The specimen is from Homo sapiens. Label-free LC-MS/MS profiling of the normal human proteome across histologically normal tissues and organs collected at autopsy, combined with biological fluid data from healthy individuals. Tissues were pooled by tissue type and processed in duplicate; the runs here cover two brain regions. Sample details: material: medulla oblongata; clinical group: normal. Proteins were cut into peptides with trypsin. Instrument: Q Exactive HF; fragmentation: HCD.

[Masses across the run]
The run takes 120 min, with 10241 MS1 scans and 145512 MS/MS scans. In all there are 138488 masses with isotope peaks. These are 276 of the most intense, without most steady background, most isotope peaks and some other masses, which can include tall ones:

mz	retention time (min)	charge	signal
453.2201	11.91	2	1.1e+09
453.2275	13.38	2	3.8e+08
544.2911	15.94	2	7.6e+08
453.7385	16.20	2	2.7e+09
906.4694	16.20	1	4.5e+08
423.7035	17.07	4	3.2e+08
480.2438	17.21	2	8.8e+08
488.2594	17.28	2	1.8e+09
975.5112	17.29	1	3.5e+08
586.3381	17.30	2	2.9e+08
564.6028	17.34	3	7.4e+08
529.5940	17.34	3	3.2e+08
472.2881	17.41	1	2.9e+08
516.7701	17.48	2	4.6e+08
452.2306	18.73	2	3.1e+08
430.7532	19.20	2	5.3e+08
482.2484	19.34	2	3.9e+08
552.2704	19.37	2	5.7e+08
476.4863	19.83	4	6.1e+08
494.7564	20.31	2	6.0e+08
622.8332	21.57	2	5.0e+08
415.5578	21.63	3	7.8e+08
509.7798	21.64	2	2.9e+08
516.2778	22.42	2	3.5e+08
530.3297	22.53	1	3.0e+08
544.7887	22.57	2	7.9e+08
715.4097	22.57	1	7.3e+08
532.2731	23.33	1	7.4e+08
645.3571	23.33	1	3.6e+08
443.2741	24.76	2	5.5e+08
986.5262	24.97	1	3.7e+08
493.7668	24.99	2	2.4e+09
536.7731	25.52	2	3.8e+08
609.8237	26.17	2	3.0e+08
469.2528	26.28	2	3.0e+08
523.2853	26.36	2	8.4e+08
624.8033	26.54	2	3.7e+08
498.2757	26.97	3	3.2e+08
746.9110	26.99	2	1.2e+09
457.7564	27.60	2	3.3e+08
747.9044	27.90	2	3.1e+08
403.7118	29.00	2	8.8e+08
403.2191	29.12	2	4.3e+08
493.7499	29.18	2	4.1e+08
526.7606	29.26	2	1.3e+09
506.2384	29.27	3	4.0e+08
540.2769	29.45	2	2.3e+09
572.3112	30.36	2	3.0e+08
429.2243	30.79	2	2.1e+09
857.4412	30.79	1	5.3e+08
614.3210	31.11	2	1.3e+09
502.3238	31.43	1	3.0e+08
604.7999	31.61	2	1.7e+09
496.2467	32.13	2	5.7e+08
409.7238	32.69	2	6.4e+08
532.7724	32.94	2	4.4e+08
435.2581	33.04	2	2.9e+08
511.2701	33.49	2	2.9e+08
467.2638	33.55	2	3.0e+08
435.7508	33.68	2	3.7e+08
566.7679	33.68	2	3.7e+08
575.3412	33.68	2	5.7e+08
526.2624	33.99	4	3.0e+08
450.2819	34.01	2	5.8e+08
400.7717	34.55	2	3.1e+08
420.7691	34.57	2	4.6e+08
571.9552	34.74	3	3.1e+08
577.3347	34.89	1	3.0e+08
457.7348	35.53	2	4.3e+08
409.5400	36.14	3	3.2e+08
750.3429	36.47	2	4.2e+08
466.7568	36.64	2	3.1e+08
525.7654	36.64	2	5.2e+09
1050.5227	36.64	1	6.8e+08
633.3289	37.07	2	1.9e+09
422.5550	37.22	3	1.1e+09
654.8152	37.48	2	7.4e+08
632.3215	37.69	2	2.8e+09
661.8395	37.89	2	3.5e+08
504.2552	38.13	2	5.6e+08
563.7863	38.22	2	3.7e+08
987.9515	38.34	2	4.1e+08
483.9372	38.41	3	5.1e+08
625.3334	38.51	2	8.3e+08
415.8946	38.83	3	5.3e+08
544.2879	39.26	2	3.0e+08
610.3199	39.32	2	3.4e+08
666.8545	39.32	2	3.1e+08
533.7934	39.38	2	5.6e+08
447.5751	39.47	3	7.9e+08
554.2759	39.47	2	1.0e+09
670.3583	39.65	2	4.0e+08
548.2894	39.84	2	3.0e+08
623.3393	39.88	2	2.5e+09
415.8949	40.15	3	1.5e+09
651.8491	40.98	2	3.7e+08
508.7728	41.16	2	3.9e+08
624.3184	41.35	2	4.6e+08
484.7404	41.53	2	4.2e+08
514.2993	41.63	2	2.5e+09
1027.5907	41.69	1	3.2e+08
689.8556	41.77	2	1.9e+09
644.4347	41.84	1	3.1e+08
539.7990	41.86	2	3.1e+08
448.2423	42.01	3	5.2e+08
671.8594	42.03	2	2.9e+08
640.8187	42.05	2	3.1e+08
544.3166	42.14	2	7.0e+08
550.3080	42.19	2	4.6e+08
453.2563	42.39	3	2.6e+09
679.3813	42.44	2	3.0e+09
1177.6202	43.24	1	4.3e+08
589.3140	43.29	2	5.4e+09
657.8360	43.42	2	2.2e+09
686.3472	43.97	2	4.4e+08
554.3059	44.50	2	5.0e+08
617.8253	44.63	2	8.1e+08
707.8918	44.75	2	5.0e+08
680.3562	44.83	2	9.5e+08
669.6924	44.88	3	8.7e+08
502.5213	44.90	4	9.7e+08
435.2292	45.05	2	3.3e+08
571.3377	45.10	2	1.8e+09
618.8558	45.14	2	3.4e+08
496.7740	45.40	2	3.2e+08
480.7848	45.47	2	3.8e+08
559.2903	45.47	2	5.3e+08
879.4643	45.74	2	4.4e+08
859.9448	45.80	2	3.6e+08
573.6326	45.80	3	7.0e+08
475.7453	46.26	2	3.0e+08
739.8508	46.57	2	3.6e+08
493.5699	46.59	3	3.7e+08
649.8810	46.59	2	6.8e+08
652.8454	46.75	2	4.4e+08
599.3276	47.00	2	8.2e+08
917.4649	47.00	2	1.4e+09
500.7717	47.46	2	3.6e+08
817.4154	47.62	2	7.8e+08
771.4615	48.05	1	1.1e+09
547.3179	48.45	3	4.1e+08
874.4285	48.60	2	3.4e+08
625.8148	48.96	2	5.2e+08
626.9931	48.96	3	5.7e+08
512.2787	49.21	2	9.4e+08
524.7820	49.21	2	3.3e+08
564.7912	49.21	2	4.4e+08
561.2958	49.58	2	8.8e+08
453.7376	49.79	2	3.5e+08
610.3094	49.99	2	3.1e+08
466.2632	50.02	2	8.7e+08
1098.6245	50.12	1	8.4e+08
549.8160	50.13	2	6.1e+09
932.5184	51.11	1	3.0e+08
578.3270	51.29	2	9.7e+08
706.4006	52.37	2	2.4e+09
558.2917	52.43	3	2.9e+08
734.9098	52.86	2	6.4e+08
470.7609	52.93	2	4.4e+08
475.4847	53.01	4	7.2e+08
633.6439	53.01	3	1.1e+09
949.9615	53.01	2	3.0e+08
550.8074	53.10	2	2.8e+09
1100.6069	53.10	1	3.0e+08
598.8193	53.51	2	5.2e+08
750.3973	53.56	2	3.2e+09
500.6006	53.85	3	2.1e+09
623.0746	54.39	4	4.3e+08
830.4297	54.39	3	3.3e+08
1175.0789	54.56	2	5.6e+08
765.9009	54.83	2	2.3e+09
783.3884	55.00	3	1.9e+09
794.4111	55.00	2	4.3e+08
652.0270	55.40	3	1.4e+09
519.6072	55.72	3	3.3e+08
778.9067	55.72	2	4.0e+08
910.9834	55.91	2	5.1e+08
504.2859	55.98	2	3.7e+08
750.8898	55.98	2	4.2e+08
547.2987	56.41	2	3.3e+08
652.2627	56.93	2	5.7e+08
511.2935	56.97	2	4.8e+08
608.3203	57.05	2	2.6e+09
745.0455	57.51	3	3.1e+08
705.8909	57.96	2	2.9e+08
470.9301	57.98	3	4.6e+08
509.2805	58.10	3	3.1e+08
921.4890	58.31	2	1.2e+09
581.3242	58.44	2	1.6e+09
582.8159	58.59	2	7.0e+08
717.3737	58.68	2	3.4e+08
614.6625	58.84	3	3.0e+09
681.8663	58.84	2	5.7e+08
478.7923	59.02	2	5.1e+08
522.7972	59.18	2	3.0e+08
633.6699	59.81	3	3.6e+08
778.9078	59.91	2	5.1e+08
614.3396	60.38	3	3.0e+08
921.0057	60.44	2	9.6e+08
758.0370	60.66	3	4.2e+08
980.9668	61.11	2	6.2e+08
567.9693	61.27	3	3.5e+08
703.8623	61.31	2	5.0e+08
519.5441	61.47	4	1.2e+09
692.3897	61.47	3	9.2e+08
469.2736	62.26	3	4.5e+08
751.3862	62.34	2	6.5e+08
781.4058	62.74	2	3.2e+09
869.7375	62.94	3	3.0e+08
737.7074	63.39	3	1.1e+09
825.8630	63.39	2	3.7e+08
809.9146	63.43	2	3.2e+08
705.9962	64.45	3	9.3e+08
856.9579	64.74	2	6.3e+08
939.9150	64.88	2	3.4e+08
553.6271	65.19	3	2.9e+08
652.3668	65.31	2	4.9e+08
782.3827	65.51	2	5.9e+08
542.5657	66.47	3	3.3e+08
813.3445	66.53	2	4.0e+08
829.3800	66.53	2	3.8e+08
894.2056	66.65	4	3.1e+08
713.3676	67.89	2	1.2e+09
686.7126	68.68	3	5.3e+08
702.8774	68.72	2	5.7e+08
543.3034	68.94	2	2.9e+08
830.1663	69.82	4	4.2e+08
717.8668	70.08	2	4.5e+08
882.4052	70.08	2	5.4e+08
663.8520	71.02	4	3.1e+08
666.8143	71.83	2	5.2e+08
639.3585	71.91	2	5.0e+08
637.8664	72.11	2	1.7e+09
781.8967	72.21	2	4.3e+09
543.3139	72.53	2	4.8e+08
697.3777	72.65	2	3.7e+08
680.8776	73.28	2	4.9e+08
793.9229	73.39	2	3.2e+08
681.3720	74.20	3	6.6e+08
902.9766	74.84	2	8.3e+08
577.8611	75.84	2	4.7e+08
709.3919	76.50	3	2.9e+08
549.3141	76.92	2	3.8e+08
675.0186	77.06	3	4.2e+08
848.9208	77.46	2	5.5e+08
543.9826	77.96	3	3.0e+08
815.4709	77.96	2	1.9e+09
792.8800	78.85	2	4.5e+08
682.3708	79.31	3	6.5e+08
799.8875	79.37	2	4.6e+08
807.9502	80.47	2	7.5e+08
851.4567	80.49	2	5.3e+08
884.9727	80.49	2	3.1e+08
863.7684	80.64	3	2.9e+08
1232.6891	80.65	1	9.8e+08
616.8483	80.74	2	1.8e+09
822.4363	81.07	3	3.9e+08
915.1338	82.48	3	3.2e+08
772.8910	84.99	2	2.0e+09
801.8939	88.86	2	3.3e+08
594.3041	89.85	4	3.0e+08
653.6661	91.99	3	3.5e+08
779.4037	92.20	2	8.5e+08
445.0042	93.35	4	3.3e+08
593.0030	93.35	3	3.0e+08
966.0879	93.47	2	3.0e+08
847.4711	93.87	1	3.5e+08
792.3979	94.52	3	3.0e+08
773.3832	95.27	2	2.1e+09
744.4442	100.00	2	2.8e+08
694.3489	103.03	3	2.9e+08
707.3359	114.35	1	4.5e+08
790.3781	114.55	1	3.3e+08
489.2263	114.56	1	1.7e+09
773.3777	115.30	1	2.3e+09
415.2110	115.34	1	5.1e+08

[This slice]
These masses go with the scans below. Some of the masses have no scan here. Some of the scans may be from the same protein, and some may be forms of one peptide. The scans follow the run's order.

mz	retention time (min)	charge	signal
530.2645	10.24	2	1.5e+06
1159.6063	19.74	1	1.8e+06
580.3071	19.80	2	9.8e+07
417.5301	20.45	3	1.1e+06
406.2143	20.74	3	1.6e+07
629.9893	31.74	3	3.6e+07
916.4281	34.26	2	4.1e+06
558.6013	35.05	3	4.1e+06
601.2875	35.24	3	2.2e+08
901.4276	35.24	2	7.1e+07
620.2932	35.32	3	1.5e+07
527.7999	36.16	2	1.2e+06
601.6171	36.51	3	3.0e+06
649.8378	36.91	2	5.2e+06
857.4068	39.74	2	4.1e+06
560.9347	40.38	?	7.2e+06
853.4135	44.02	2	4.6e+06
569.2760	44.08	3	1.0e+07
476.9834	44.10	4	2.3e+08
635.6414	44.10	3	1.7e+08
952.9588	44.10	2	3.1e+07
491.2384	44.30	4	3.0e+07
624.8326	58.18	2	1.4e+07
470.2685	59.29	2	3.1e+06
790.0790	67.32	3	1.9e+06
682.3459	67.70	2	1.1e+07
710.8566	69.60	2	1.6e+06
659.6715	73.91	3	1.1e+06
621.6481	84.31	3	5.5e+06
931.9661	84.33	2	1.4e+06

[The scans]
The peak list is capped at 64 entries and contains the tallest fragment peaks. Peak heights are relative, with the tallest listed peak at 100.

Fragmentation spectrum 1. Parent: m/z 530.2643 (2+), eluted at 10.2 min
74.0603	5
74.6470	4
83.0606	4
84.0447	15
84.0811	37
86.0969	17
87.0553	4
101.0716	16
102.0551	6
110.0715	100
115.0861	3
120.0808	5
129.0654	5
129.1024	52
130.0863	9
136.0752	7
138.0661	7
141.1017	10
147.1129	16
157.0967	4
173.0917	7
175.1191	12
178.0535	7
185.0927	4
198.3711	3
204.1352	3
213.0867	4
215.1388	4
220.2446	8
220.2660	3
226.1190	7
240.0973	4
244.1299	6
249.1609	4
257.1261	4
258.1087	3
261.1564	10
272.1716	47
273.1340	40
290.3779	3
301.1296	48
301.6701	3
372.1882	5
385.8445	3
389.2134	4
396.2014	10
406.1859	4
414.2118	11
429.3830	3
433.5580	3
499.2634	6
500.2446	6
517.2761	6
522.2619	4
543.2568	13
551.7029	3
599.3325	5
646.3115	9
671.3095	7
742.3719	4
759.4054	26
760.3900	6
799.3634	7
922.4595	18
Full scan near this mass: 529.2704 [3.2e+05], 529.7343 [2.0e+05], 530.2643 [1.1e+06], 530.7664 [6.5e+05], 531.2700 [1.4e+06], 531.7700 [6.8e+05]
Best hit: HYLEQQNK [99%]
Peak identities: 147.1129: y1 | 261.1564: y2 | 389.2134: y3 | 517.2761: y4 | 646.3115: y5 | 759.4054: y6 | 922.4595: y7 | 301.1296: b2 | 414.2118: b3 | 543.2568: b4 | 671.3095: b5 | 799.3634: b6 | 129.1024: y1-H2O | 130.0863: y1-NH3 | 244.1299: y2-NH3 | 372.1882: y3-NH3 | 499.2634: y4-H2O | 500.2446: y4-NH3 | 742.3719: y6-NH3 | 396.2014: b3-H2O | 273.1340: a2 | 240.0973: EQ-H2O internal | 257.1261: QQ internal | 258.1087: EQ internal | 84.0447: immonium E-H2O | 84.0811: immonium K-NH3 | 86.0969: immonium L/I | 87.0553: immonium N | 101.0716: immonium Q | 102.0551: immonium E | 110.0715: immonium H | 136.0752: immonium Y

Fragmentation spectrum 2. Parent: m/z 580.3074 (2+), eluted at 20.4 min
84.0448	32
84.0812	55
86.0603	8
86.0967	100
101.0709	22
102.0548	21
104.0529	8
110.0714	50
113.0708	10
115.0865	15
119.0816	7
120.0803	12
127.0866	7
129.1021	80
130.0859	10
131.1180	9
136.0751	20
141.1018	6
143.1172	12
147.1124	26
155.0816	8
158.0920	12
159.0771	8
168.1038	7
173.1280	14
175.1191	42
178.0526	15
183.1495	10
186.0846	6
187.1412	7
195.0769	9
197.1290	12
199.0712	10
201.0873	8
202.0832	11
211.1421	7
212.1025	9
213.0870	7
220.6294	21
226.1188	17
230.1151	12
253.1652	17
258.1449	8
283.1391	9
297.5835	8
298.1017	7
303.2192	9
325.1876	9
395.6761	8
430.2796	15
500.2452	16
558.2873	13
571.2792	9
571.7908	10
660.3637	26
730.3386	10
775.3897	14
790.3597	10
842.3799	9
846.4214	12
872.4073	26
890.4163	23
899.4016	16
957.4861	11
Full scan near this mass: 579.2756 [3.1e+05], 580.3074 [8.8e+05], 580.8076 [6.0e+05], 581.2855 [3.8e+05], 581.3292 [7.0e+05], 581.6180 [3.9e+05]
Best hit: LRDDTEAAIR [99%]
Peak identities: 175.1191: y1 | 430.2796: y4 | 660.3637: y6 | 775.3897: y7 | 890.4163: y8 | 500.2452: b4 | 730.3386: b6 | 872.4073: b8 | 158.0920: y1-NH3 | 253.1652: b2-NH3 | 571.7908: precursor-NH3 2+ | 84.0448: immonium E-H2O | 86.0967: immonium L/I | 102.0548: immonium E

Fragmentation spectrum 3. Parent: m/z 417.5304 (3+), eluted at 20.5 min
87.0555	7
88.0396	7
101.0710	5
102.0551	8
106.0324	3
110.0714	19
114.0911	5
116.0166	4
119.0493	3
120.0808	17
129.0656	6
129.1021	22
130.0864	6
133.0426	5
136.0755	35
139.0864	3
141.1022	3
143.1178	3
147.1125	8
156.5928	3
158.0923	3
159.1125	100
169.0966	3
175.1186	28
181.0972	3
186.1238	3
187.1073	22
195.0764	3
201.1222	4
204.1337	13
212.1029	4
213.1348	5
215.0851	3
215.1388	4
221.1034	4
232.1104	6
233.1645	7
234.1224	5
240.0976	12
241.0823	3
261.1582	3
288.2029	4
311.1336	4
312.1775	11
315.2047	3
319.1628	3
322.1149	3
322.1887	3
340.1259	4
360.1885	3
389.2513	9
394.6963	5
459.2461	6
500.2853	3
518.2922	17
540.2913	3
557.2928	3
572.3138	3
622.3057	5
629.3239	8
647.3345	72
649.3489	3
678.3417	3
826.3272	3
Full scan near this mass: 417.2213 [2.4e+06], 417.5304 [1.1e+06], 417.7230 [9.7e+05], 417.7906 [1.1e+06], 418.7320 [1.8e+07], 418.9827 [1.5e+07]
Best hit: SDHLEEDIHR [65%]
Peak identities: 175.1186: y1 | 312.1775: y2 | 156.5928: y2 2+ | 213.1348: y3 2+ | 540.2913: y4 | 340.1259: b3 | 826.3272: b7 | 158.0923: y1-NH3 | 322.1149: b3-H2O | 88.0396: immonium D | 102.0551: immonium E | 110.0714: immonium H

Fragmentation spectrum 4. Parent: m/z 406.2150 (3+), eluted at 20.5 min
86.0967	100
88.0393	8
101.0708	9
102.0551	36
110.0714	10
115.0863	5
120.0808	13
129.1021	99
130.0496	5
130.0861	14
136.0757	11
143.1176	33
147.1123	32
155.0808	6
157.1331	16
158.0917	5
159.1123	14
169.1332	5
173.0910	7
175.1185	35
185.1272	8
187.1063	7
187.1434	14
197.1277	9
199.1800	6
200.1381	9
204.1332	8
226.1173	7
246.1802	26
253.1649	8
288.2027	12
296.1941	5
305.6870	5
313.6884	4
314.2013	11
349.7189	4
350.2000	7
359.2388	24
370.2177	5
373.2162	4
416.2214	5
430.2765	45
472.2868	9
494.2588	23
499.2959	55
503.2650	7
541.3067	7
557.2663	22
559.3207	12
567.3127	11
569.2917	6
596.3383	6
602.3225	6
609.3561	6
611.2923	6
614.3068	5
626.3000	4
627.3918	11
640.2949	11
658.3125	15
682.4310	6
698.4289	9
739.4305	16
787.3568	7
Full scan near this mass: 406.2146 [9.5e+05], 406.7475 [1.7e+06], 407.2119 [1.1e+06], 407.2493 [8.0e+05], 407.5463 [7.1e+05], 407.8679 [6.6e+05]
Best hit: [Carbamidomethyl]-LRDDTEAAIR [45%]; or LRDD[Carbamidomethyl]TEAAIR [15%]; or LRD[Carbamidomethyl]DTEAAIR [15%]
Same sequence; the site is what is uncertain.
Peak identities for the leading candidate: 175.1185: y1 | 288.2027: y2 | 359.2388: y3 | 430.2765: y4 | 559.3207: y5 | 557.2663: b4 | 658.3125: b5 | 787.3568: b6 | 158.0917: y1-NH3 | 541.3067: y5-H2O | 143.1176: a1 | 86.0967: immonium L/I | 88.0393: immonium D | 102.0551: immonium E

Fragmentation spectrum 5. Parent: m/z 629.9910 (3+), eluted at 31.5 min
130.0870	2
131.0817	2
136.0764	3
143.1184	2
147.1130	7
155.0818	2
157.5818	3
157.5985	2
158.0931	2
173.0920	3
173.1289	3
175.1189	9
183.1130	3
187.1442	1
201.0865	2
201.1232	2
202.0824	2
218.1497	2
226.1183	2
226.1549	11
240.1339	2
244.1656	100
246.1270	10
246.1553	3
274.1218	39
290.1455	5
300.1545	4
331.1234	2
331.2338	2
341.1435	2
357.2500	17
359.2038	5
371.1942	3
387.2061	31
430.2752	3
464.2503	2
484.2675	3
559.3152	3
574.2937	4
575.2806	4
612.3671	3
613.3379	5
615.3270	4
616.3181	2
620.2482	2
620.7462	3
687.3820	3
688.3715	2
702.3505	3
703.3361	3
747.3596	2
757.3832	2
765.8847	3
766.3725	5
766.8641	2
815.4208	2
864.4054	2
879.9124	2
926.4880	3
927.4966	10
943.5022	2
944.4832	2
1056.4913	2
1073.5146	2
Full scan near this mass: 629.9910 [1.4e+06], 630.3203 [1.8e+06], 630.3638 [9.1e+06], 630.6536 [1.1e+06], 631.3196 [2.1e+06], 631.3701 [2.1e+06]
Best hit: LSRSNEKEQLQGLN[Deamidated]DR [30%]; or LSRSNEKEQLQ[Deamidated]GLNDR [25%]; or LSRSN[Deamidated]EKEQLQGLNDR [15%]; or LSRSNEKEQ[Deamidated]LQGLNDR [10%]
Same sequence; the site is what is uncertain.
Peak identities for the leading candidate: 175.1189: y1 | 290.1455: y2 | 575.2806: y5 | 703.3361: y6 | 1073.5146: y9 | 766.3725: y13 2+ | 201.1232: b2 | 944.4832: b8 | 158.0931: y1-NH3 | 1056.4913: y9-NH3 | 183.1130: b2-H2O | 173.1289: a2

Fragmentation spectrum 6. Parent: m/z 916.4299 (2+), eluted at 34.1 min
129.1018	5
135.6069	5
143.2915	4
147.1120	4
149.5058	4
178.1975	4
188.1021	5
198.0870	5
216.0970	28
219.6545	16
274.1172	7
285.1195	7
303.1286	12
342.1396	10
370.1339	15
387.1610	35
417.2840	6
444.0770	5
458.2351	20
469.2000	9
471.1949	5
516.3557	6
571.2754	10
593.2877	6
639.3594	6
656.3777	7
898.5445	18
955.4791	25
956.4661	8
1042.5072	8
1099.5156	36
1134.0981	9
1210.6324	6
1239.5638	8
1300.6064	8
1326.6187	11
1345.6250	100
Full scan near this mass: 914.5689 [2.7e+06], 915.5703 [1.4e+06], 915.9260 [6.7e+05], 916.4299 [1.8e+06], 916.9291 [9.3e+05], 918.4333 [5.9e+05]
Best hit: SQSWSRGSPSTVSSSYK at M+1 [90%]
Peak identities: 147.1120: y1 | 571.2754: y5 | 955.4791: y9 | 1042.5072: y10 | 1099.5156: y11 | 216.0970: b2 | 303.1286: b3 | 129.1018: y1-H2O | 198.0870: b2-H2O | 285.1195: b3-H2O | 471.1949: b4-H2O | 188.1021: a2

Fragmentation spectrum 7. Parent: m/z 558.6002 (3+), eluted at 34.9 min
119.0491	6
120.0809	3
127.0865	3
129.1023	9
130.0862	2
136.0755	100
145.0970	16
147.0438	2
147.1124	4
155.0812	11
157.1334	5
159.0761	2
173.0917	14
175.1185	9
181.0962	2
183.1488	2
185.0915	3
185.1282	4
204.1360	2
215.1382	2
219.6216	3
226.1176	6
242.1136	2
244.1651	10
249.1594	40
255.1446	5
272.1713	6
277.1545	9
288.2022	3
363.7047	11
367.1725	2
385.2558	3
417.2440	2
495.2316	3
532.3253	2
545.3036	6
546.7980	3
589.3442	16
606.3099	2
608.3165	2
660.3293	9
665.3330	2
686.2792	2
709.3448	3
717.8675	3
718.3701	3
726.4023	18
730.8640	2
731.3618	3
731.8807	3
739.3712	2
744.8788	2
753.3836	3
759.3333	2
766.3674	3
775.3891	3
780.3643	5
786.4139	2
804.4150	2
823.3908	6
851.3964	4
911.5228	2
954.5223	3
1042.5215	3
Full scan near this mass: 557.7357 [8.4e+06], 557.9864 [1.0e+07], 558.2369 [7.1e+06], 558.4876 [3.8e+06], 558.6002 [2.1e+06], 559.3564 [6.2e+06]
Best hit: ASHAQLGDAYDQEIR [99%]
Peak identities: 175.1185: y1 | 288.2022: y2 | 417.2440: y3 | 545.3036: y4 | 660.3293: y5 | 823.3908: y6 | 159.0761: b2 | 367.1725: b4 | 495.2316: b5 | 608.3165: b6 | 665.3330: b7 | 780.3643: b8 | 851.3964: b9 | 136.0755: immonium Y

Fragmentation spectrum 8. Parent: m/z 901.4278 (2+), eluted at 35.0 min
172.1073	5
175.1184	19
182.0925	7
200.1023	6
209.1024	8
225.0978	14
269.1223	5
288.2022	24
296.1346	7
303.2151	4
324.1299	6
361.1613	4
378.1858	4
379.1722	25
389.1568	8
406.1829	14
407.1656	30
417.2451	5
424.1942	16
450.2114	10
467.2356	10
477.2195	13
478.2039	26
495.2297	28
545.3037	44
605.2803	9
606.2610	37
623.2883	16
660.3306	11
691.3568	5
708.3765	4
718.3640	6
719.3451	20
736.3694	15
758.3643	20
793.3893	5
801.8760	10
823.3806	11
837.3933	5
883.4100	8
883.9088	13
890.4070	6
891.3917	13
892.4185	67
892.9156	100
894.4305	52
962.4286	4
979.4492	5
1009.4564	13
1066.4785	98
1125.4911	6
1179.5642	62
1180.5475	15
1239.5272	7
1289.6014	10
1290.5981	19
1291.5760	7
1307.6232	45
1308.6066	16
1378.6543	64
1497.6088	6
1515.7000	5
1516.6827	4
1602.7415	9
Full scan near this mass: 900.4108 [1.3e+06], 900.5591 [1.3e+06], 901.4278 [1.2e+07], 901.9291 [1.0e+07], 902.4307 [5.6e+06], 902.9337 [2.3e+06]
Relative to scan 7, this peptide measures about 128.06 Da heavier. Shared peaks include that scan's y1, y2, y3, y4 and y5. Shifted by that mass: scan 7's b4 to 495.2297 (b5 here), b5 to 623.2883 (b6 here), b6 to 736.3694 (b7 here), b7 to 793.3893 (b8 here), b9 to 979.4492 (b10 here).
Best hit: QASHAQLGDAYDQEIR [99%]
Peak identities: 175.1184: y1 | 288.2022: y2 | 417.2451: y3 | 545.3037: y4 | 660.3306: y5 | 894.4305: y7 | 1009.4564: y8 | 1066.4785: y9 | 1179.5642: y10 | 1307.6232: y11 | 1378.6543: y12 | 1515.7000: y13 | 758.3643: y13 2+ | 1602.7415: y14 | 801.8760: y14 2+ | 837.3933: y15 2+ | 200.1023: b2 | 424.1942: b4 | 495.2297: b5 | 623.2883: b6 | 736.3694: b7 | 793.3893: b8 | 979.4492: b10 | 1289.6014: y11-H2O | 1290.5981: y11-NH3 | 182.0925: b2-H2O | 269.1223: b3-H2O | 406.1829: b4-H2O | 407.1656: b4-NH3 | 477.2195: b5-H2O | 478.2039: b5-NH3 | 605.2803: b6-H2O | 606.2610: b6-NH3 | 718.3640: b7-H2O | 719.3451: b7-NH3 | 890.4070: b9-H2O | 891.3917: b9-NH3 | 962.4286: b10-NH3 | 1125.4911: b11-NH3 | 1239.5272: b12-H2O | 1497.6088: b14-NH3 | 172.1073: a2 | 467.2356: a5 | 708.3765: a7 | 892.4185: precursor-H2O 2+ | 892.9156: precursor-NH3 2+ | 209.1024: HA internal | 225.0978: SH internal | 296.1346: ASH internal

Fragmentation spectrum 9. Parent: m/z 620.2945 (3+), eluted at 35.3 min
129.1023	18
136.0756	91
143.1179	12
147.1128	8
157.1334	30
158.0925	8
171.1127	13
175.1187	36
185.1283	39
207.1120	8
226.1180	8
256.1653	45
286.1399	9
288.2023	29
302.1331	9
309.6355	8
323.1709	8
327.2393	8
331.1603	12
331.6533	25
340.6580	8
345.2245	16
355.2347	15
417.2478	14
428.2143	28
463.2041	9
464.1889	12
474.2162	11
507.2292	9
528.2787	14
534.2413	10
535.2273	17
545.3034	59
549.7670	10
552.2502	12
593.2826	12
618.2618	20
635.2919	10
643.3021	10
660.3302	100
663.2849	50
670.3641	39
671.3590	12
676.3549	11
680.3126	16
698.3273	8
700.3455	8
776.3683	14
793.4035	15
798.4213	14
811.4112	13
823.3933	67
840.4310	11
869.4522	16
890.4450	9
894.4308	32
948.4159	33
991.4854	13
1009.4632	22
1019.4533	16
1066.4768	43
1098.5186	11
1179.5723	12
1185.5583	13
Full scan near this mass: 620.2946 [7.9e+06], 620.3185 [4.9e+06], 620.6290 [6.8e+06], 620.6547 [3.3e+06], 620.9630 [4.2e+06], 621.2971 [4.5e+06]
Against scan 8, the neutral mass is about 57.02 Da heavier. Recurring here: that scan's y2, y3, y4, y5, y7, y8, y9 and y10. Shifted by that mass: scan 8's b5 to 552.2502, b6 to 680.3126, b7 to 793.4035.
Best hit: QASH[Carbamidomethyl]AQLGDAYDQEIR [55%]; or [Carbamidomethyl]-QASHAQLGDAYDQEIR [5%]
Same sequence; the site is what is uncertain.
Peak identities for the leading candidate: 175.1187: y1 | 288.2023: y2 | 417.2478: y3 | 545.3034: y4 | 660.3302: y5 | 823.3933: y6 | 894.4308: y7 | 1009.4632: y8 | 1066.4768: y9 | 1179.5723: y10 | 552.2502: b5 | 680.3126: b6 | 340.6580: b6 2+ | 793.4035: b7 | 158.0925: y1-NH3 | 528.2787: y4-NH3 | 643.3021: y5-NH3 | 463.2041: b4-H2O | 464.1889: b4-NH3 | 534.2413: b5-H2O | 535.2273: b5-NH3 | 663.2849: b6-NH3 | 331.6533: b6-H2O 2+ | 776.3683: b7-NH3 | 948.4159: b9-NH3 | 474.2162: b9-H2O 2+ | 1019.4533: b10-NH3 | 143.1179: LG-CO internal | 171.1127: LG internal | 286.1399: LGD internal | 136.0756: immonium Y

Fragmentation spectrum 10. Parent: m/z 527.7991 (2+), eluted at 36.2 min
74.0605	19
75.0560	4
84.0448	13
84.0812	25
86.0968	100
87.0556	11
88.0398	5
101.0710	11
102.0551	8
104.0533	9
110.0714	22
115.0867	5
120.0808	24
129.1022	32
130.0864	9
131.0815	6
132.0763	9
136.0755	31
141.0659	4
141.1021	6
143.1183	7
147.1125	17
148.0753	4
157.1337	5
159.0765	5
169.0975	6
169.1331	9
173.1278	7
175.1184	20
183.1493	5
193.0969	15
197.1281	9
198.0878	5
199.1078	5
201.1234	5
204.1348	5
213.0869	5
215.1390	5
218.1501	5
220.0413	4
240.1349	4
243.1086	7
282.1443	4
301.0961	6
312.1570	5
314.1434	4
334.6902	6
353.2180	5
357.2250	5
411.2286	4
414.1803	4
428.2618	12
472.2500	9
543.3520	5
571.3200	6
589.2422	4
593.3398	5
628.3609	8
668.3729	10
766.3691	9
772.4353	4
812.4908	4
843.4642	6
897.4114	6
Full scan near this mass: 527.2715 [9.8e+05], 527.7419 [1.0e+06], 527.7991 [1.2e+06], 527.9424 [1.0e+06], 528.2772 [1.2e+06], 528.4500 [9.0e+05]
Best hit: [Carbamidomethyl]-GQALPDVVAK [65%]
Peak identities: 147.1125: y1 | 218.1501: y2 | 628.3609: y6 | 812.4908: y8 | 243.1086: b2 | 314.1434: b3 | 129.1022: y1-H2O | 130.0864: y1-NH3 | 201.1234: y2-NH3 | 87.0556: a1 | 312.1570: PDV internal | 84.0448: immonium Q-NH3 | 84.0812: immonium K-NH3 | 86.0968: immonium L/I | 88.0398: immonium D | 101.0710: immonium Q

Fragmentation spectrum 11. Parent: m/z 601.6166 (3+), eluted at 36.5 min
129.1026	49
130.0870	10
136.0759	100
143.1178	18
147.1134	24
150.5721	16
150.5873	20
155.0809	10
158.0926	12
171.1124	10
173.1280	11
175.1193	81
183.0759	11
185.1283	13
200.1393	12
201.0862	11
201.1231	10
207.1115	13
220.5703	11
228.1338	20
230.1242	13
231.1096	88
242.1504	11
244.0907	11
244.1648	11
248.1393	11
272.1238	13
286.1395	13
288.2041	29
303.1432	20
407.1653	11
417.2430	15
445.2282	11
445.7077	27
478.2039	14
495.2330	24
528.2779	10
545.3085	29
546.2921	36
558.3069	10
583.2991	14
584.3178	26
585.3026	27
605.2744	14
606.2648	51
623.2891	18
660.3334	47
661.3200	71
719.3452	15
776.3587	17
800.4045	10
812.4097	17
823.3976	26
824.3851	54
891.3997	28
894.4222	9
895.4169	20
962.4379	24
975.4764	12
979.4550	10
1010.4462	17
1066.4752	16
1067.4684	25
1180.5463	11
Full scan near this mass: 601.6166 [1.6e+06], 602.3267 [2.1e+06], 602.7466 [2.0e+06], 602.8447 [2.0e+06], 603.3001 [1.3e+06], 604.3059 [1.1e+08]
Relative to scan 8, this peptide measures about 0.99 Da heavier. Shared peaks include scan 8's b5, b6, b10, y1, y2 and y3. Moved by the same mass: scan 8's y4 to 546.2921, y5 to 661.3200, y7 to 895.4169, y8 to 1010.4462, y9 to 1067.4684.
Best hit: QASHAQLGDAYDQ[Deamidated]EIR [95%]
Peak identities: 175.1193: y1 | 288.2041: y2 | 417.2430: y3 | 546.2921: y4 | 661.3200: y5 | 824.3851: y6 | 895.4169: y7 | 1010.4462: y8 | 1067.4684: y9 | 1180.5463: y10 | 495.2330: b5 | 623.2891: b6 | 979.4550: b10 | 158.0926: y1-NH3 | 528.2779: y4-H2O | 183.0759: b2-NH3 | 407.1653: b4-NH3 | 478.2039: b5-NH3 | 605.2744: b6-H2O | 606.2648: b6-NH3 | 303.1432: b6-H2O 2+ | 719.3452: b7-NH3 | 776.3587: b8-NH3 | 891.3997: b9-NH3 | 445.7077: b9-H2O 2+ | 962.4379: b10-NH3 | 143.1178: LG-CO internal | 171.1124: LG internal | 242.1504: QL internal | 286.1395: LGD internal | 136.0759: immonium Y

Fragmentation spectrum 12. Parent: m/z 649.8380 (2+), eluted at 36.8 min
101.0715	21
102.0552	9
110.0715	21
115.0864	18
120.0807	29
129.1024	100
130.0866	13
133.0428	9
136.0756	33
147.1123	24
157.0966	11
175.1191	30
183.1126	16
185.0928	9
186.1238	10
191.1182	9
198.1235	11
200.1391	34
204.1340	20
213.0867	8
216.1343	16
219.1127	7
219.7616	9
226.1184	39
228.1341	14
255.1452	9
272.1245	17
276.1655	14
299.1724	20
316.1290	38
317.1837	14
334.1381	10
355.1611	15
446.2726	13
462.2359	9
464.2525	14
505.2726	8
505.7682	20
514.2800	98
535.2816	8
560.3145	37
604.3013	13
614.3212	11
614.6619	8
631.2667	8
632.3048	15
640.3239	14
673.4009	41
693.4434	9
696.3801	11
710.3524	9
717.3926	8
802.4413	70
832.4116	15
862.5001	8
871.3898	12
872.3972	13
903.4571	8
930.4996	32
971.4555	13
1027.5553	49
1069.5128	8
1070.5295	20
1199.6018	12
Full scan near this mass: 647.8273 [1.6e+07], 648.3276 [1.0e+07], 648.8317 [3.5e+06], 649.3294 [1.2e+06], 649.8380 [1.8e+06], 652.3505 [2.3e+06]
Best hit: VGDPQELNGITR [99%]
Peak identities: 175.1191: y1 | 276.1655: y2 | 446.2726: y4 | 560.3145: y5 | 673.4009: y6 | 802.4413: y7 | 930.4996: y8 | 1027.5553: y9 | 514.2800: y9 2+ | 1199.6018: y11 | 157.0966: b2 | 272.1245: b3 | 505.2726: y9-H2O 2+ | 505.7682: y9-NH3 2+ | 129.1024: a2 | 185.0928: DP-CO internal | 198.1235: PQ-CO internal | 200.1391: LN-CO internal | 213.0867: DP internal | 226.1184: PQ internal | 228.1341: LN internal | 355.1611: PQE internal | 101.0715: immonium Q | 102.0552: immonium E

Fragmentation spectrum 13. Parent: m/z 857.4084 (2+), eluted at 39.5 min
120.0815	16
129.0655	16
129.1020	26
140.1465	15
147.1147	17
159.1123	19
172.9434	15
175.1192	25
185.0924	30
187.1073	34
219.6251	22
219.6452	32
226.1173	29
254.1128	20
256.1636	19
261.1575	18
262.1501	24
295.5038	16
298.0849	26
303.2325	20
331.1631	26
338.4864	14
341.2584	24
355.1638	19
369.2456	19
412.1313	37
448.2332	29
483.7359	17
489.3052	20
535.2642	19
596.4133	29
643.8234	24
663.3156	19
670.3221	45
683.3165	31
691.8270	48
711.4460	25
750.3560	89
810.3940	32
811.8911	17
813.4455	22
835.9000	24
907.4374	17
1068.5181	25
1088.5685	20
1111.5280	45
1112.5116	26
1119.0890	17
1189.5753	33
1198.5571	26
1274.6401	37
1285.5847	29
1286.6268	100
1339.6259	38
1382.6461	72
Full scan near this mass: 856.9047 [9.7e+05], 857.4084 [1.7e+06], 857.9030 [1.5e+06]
Best hit: VSGSPSSGFRSQ[Deamidated]SWSR at M+1 [90%]
Peak identities: 175.1192: y1 | 262.1501: y2 | 448.2332: y3 | 535.2642: y4 | 907.4374: y7 | 1111.5280: y9 | 1198.5571: y10 | 1285.5847: y11 | 1382.6461: y12 | 691.8270: y12 2+ | 187.1073: b2 | 331.1631: b4 | 683.3165: y12-NH3 2+ | 226.1173: b3-H2O | 159.1123: a2 | 120.0815: immonium F

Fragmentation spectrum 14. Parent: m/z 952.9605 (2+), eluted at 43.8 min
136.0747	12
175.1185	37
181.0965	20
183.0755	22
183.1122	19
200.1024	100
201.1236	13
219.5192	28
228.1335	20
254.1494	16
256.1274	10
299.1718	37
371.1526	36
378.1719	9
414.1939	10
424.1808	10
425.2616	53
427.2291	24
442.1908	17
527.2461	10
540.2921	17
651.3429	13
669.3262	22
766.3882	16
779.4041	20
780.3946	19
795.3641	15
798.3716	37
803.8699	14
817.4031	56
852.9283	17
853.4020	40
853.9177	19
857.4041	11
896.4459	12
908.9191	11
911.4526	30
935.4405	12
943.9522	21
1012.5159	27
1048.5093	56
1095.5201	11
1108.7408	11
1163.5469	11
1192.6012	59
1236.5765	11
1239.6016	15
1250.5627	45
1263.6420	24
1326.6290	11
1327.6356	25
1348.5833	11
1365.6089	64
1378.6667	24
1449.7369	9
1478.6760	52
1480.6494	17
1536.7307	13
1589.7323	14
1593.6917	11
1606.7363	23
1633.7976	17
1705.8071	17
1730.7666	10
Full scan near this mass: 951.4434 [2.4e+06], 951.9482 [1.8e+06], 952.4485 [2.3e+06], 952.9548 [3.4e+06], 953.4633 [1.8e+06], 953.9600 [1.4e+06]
Best hit: AQVQLDSDHLEEDIHR [99%]
Peak identities: 175.1185: y1 | 425.2616: y3 | 540.2921: y4 | 669.3262: y5 | 798.3716: y6 | 911.4526: y7 | 1048.5093: y8 | 1163.5469: y9 | 1250.5627: y10 | 1478.6760: y12 | 1606.7363: y13 | 803.8699: y13 2+ | 1705.8071: y14 | 853.4020: y14 2+ | 200.1024: b2 | 299.1718: b3 | 427.2291: b4 | 857.4041: b8 | 1236.5765: b11 | 1365.6089: b12 | 1480.6494: b13 | 1730.7666: b15 | 1589.7323: y13-NH3 | 795.3641: y13-NH3 2+ | 908.9191: y15-NH3 2+ | 183.0755: b2-NH3 | 1348.5833: b12-NH3 | 943.9522: precursor-H2O 2+ | 228.1335: QV internal

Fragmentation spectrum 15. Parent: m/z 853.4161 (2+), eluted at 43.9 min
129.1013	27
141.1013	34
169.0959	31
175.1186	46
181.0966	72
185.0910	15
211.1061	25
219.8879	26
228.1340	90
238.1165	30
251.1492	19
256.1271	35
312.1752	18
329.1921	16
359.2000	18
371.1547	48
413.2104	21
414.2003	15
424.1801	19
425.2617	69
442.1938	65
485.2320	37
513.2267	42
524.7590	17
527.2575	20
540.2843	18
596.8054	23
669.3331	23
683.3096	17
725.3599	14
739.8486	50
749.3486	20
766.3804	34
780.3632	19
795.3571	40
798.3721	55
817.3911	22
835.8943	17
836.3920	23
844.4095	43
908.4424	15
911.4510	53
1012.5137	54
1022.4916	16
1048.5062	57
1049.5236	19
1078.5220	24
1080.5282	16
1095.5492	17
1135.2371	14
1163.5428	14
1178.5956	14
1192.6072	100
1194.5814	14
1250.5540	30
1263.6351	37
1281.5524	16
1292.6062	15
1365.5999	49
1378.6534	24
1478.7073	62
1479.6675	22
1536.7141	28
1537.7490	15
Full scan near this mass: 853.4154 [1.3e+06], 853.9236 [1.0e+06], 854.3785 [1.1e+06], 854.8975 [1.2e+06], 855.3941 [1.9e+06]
Compared with scan 14, this peptide measures about 199.09 Da lighter. Recurring here: scan 14's y4, y5, y6, y7, y8, y9, y10 and y12. Shifted by that mass: that scan's b4 to 228.1340 (b2 here), b13 to 1281.5524 (b11 here).
Best hit: VQLDSDHLEEDIHR [99%]
Peak identities: 175.1186: y1 | 312.1752: y2 | 425.2617: y3 | 540.2843: y4 | 669.3331: y5 | 798.3721: y6 | 911.4510: y7 | 1048.5062: y8 | 524.7590: y8 2+ | 1163.5428: y9 | 1250.5540: y10 | 1365.5999: y11 | 683.3096: y11 2+ | 1478.7073: y12 | 739.8486: y12 2+ | 228.1340: b2 | 795.3571: b7 | 908.4424: b8 | 1281.5524: b11 | 780.3632: y6-H2O | 211.1061: b2-NH3 | 844.4095: precursor-H2O 2+ | 251.1492: HL internal

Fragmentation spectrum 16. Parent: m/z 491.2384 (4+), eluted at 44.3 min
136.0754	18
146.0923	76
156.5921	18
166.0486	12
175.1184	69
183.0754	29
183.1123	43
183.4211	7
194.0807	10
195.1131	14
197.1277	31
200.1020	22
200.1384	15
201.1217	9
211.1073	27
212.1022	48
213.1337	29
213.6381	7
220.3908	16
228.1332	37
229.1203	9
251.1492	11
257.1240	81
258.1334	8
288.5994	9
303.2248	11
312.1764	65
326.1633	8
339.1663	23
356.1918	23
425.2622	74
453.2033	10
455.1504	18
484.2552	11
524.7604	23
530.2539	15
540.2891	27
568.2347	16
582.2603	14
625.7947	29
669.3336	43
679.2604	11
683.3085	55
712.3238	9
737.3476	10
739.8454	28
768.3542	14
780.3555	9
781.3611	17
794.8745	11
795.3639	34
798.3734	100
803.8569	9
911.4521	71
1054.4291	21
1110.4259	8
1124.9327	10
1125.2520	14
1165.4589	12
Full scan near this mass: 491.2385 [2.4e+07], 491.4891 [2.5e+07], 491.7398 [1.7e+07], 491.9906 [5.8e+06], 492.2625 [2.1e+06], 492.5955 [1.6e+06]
Against scan 14, the neutral mass is about 57.02 Da heavier. Shared peaks include scan 14's y1, y3, y4, y5, y6 and y7. Moved by the same mass: that scan's b2 to 257.1240, b3 to 356.1918, b4 to 484.2552.
Best hit: [Carbamidomethyl]-AQVQLDSDHLEEDIHR [65%]
Peak identities: 175.1184: y1 | 312.1764: y2 | 156.5921: y2 2+ | 425.2622: y3 | 213.1337: y3 2+ | 540.2891: y4 | 669.3336: y5 | 798.3734: y6 | 911.4521: y7 | 524.7604: y8 2+ | 625.7947: y10 2+ | 683.3085: y11 2+ | 739.8454: y12 2+ | 257.1240: b2 | 356.1918: b3 | 484.2552: b4 | 326.1633: y5-H2O 2+ | 780.3555: y6-H2O | 794.8745: y13-H2O 2+ | 795.3639: y13-NH3 2+ | 339.1663: b3-NH3 | 200.1384: QV-CO internal | 228.1332: QV internal | 251.1492: HL internal | 455.1504: DSDH internal

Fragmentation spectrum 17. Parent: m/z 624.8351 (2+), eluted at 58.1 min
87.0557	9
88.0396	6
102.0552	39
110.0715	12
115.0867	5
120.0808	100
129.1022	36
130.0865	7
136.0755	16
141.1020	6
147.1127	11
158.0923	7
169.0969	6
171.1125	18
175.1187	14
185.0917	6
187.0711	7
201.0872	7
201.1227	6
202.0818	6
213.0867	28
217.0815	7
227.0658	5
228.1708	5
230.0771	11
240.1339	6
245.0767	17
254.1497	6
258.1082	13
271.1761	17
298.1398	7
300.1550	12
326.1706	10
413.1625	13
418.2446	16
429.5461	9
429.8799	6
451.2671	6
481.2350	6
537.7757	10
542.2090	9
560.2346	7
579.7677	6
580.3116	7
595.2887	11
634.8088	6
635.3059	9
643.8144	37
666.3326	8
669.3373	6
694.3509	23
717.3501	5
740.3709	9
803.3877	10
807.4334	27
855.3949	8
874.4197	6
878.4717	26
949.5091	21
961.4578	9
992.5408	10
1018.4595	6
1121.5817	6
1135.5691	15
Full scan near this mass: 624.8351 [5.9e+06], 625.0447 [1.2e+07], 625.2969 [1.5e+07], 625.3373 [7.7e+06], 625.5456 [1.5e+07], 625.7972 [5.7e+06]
Best hit: LGEAALNEYLR [99%]
Peak identities: 175.1187: y1 | 451.2671: y3 | 580.3116: y4 | 694.3509: y5 | 807.4334: y6 | 878.4717: y7 | 949.5091: y8 | 1135.5691: y10 | 171.1125: b2 | 300.1550: b3 | 961.4578: b9 | 158.0923: y1-NH3 | 271.1761: y2-NH3 | 258.1082: GEA internal | 87.0557: immonium N | 102.0552: immonium E | 136.0755: immonium Y

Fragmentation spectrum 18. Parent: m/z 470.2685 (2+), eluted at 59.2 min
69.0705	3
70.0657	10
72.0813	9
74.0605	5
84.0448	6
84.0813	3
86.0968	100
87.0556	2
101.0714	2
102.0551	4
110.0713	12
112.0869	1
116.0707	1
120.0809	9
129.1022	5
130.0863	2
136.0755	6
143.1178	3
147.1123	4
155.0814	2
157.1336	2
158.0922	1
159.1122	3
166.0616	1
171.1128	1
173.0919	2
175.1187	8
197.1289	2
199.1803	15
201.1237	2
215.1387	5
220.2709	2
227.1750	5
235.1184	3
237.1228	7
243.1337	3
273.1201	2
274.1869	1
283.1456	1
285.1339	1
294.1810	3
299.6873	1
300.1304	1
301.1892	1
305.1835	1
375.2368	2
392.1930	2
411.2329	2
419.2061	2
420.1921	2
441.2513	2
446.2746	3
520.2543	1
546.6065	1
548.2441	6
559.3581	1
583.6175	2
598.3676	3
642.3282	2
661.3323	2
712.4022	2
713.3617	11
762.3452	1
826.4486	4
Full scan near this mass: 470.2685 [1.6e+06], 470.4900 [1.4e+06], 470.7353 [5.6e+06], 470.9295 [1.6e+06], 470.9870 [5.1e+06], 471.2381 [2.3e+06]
Best hit: ILASNFFK [80%]
Peak identities: 147.1123: y1 | 294.1810: y2 | 441.2513: y3 | 642.3282: y5 | 713.3617: y6 | 826.4486: y7 | 227.1750: b2 | 129.1022: y1-H2O | 130.0863: y1-NH3 | 199.1803: a2 | 273.1201: ASN internal | 84.0813: immonium K-NH3 | 86.0968: immonium L/I | 87.0556: immonium N | 120.0809: immonium F

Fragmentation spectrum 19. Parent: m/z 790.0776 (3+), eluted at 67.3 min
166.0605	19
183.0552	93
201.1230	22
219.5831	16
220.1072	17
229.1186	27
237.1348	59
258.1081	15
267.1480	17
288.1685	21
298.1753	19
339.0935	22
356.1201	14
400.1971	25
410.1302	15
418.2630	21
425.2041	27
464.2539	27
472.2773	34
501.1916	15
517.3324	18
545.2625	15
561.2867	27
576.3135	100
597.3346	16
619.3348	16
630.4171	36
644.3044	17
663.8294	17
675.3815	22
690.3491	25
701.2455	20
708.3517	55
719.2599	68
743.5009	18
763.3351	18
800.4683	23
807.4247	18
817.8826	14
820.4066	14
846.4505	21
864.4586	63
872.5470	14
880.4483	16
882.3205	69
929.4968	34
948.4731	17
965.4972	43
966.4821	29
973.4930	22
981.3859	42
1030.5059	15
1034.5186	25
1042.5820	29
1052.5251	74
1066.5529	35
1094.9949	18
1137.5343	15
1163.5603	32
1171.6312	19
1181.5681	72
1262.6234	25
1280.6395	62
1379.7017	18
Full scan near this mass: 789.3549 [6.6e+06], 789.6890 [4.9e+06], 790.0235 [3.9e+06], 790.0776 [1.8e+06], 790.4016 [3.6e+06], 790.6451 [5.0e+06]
Best hit: VHYLEQQNK[Carbamidomethyl]EIEAEIQALR [25%]; or VHYLE[Carbamidomethyl]QQNKEIEAEIQALR [10%]
Same sequence; the site is what is uncertain.
Peak identities for the leading candidate: 800.4683: y7 | 929.4968: y8 | 1042.5820: y9 | 1171.6312: y10 | 1066.5529: y17 2+ | 237.1348: b2 | 400.1971: b3 | 663.8294: b10 2+ | 820.4066: b13 2+

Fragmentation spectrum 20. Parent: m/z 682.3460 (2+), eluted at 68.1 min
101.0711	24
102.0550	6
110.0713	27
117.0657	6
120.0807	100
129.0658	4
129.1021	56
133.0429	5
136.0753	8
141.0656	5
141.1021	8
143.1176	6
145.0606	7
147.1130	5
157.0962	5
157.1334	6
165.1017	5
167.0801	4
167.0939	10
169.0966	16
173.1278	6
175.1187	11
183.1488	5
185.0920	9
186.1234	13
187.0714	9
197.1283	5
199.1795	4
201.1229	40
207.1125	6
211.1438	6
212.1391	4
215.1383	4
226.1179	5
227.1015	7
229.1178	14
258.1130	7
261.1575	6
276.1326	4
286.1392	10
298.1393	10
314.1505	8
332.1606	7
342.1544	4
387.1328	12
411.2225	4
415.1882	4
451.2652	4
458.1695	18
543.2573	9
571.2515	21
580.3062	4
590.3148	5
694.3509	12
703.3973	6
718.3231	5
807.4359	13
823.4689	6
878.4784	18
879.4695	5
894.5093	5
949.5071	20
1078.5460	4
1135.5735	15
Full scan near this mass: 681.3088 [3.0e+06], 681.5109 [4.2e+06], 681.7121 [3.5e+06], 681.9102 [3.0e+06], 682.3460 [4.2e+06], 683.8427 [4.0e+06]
Relative to scan 17, this peptide measures about 115.02 Da heavier. Shared peaks include that scan's y1, y3, y4, y5, y6, y7, y8 and y10. Moved by the same mass: that scan's b2 to 286.1392 (b3 here).
Best hit: DLGEAALNEYLR [99%]
Peak identities: 175.1187: y1 | 451.2652: y3 | 580.3062: y4 | 694.3509: y5 | 807.4359: y6 | 878.4784: y7 | 949.5071: y8 | 1078.5460: y9 | 1135.5735: y10 | 229.1178: b2 | 286.1392: b3 | 201.1229: a2 | 102.0550: immonium E | 136.0753: immonium Y

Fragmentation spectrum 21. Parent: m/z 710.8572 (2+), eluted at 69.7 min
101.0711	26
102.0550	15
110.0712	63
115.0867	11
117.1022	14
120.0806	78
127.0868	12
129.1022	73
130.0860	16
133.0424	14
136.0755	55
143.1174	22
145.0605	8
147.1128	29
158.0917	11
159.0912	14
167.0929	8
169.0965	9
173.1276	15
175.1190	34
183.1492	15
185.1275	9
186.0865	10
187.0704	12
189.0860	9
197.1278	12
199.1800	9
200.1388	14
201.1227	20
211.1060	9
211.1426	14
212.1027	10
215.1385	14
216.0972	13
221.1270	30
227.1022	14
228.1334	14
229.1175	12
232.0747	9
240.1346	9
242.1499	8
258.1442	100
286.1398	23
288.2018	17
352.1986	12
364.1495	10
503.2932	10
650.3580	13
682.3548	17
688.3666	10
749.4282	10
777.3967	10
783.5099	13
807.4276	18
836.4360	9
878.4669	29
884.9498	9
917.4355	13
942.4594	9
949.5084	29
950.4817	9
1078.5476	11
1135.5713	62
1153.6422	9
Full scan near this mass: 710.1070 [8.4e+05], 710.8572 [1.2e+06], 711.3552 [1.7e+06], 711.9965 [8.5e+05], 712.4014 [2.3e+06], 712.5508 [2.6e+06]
Compared with scan 20, this peptide measures about 57.02 Da heavier. The peaks in common include scan 20's y1, y6, y7, y8, y9 and y10. Shifted by that mass: scan 20's b2 to 286.1398.
Best hit: [Carbamidomethyl]-DLGEAALNEYLR [55%]; or D[Carbamidomethyl]LGEAALNEYLR [10%]
Same sequence; the site is what is uncertain.
Peak identities for the leading candidate: 175.1190: y1 | 288.2018: y2 | 807.4276: y6 | 878.4669: y7 | 949.5084: y8 | 1078.5476: y9 | 1135.5713: y10 | 286.1398: b2 | 158.0917: y1-NH3 | 145.0605: a1 | 258.1442: a2 | 102.0550: immonium E | 136.0755: immonium Y

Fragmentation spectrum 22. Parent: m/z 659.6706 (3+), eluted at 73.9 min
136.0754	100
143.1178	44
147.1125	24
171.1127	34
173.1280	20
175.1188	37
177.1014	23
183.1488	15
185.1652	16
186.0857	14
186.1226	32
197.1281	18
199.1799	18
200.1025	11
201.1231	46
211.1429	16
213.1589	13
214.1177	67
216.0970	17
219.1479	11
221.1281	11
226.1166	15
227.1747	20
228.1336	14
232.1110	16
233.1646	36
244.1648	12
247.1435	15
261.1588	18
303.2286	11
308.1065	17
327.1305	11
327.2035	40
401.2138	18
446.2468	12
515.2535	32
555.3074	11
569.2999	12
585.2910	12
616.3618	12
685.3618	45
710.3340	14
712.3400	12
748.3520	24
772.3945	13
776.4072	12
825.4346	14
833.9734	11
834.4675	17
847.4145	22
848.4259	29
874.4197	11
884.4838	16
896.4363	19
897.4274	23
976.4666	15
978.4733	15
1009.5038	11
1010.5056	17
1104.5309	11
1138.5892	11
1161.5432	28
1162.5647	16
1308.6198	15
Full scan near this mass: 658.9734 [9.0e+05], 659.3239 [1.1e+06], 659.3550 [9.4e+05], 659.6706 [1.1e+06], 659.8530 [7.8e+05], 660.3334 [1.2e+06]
Best hit: AVIGQSLFGQEVYC[Carbamidomethyl]HLR [99%]
Peak identities: 175.1188: y1 | 585.2910: y4 | 748.3520: y5 | 847.4145: y6 | 976.4666: y7 | 1104.5309: y8 | 1161.5432: y9 | 1308.6198: y10 | 171.1127: b2 | 143.1178: a2 | 136.0754: immonium Y

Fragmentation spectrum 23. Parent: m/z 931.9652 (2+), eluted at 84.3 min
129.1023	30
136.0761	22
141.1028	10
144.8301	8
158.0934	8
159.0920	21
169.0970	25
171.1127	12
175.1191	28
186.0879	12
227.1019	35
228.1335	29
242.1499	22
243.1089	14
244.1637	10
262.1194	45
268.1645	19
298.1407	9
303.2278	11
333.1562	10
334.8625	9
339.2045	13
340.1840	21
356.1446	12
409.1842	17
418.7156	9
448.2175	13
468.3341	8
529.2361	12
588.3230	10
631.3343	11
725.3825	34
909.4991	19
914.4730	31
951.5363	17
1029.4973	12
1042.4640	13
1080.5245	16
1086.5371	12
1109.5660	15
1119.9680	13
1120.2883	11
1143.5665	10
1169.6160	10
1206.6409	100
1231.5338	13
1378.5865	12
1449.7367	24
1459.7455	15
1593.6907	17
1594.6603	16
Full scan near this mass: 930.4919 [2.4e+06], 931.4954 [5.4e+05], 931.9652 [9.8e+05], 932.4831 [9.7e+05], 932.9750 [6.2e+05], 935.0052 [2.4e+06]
Best hit: INWDQPAEAIHNWIR [99%]
Peak identities: 175.1191: y1 | 588.3230: y4 | 725.3825: y5 | 909.4991: y7 | 1109.5660: y9 | 1206.6409: y10 | 1449.7367: y12 | 228.1335: b2 | 529.2361: b4 | 158.0934: y1-NH3 | 298.1407: PAE internal | 159.0920: immonium W

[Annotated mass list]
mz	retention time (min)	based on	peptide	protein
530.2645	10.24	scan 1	HYLEQQNK	NEFM
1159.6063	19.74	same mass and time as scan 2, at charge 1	LRDDTEAAIR	NEFM
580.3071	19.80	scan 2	LRDDTEAAIR	NEFM
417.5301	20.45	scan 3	SDHLEEDIHR (uncertain)	NEFM, if the peptide is right
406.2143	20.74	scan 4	[Carbamidomethyl]-LRDDTEAAIR (only a guess)	NEFM, if the peptide is right
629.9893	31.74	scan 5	LSRSNEKEQLQGLN[Deamidated]DR (site uncertain)	NEFM
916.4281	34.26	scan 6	SQSWSRGSPSTVSSSYK at M+1	NEFM
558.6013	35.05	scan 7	ASHAQLGDAYDQEIR	NEFM
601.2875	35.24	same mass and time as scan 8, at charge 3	QASHAQLGDAYDQEIR	NEFM
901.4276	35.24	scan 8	QASHAQLGDAYDQEIR	NEFM
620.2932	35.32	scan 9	QASH[Carbamidomethyl]AQLGDAYDQEIR (uncertain)	NEFM, if the peptide is right
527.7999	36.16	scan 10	[Carbamidomethyl]-GQALPDVVAK (uncertain)	ALDH1L1, if the peptide is right
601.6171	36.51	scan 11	QASHAQLGDAYDQ[Deamidated]EIR	NEFM
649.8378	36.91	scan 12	VGDPQELNGITR	FASN
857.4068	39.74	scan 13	VSGSPSSGFRSQ[Deamidated]SWSR at M+1	NEFM
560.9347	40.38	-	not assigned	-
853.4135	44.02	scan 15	VQLDSDHLEEDIHR	NEFM
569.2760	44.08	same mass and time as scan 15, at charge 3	VQLDSDHLEEDIHR	NEFM
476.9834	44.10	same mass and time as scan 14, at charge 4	AQVQLDSDHLEEDIHR	NEFM
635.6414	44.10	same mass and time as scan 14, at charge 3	AQVQLDSDHLEEDIHR	NEFM
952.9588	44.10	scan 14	AQVQLDSDHLEEDIHR	NEFM
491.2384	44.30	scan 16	[Carbamidomethyl]-AQVQLDSDHLEEDIHR (uncertain)	NEFM, if the peptide is right
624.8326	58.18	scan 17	LGEAALNEYLR	ALDH1L1
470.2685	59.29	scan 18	ILASNFFK (uncertain)	ALDH1L1, if the peptide is right
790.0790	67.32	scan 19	VHYLEQQNK[Carbamidomethyl]EIEAEIQALR (only a guess)	NEFM, if the peptide is right
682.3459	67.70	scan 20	DLGEAALNEYLR	ALDH1L1
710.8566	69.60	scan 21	[Carbamidomethyl]-DLGEAALNEYLR (uncertain)	ALDH1L1, if the peptide is right
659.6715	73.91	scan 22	AVIGQSLFGQEVYC[Carbamidomethyl]HLR	ALDH1L1
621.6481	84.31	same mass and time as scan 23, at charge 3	INWDQPAEAIHNWIR	ALDH1L1
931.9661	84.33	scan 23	INWDQPAEAIHNWIR	ALDH1L1

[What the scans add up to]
- Scans 1, 2, 5, 6, 7, 8, 11, 13, 14 and 15: 9 peptides of Neurofilament medium polypeptide (NEFM, P07197). These scans cover residues 27-53, 96-111, 120-127, 140-155, 169-184 and 195-204 of its 916 residues. Scans 3, 4, 9, 16 and 19 may belong here too.
- Scans 17, 20, 22 and 23: 4 peptides of Cytosolic 10-formyltetrahydrofolate dehydrogenase (ALDH1L1, O75891). These scans cover residues 4-20, 211-225 and 883-894 of its 902 residues. Scans 10, 18 and 21 may belong here too.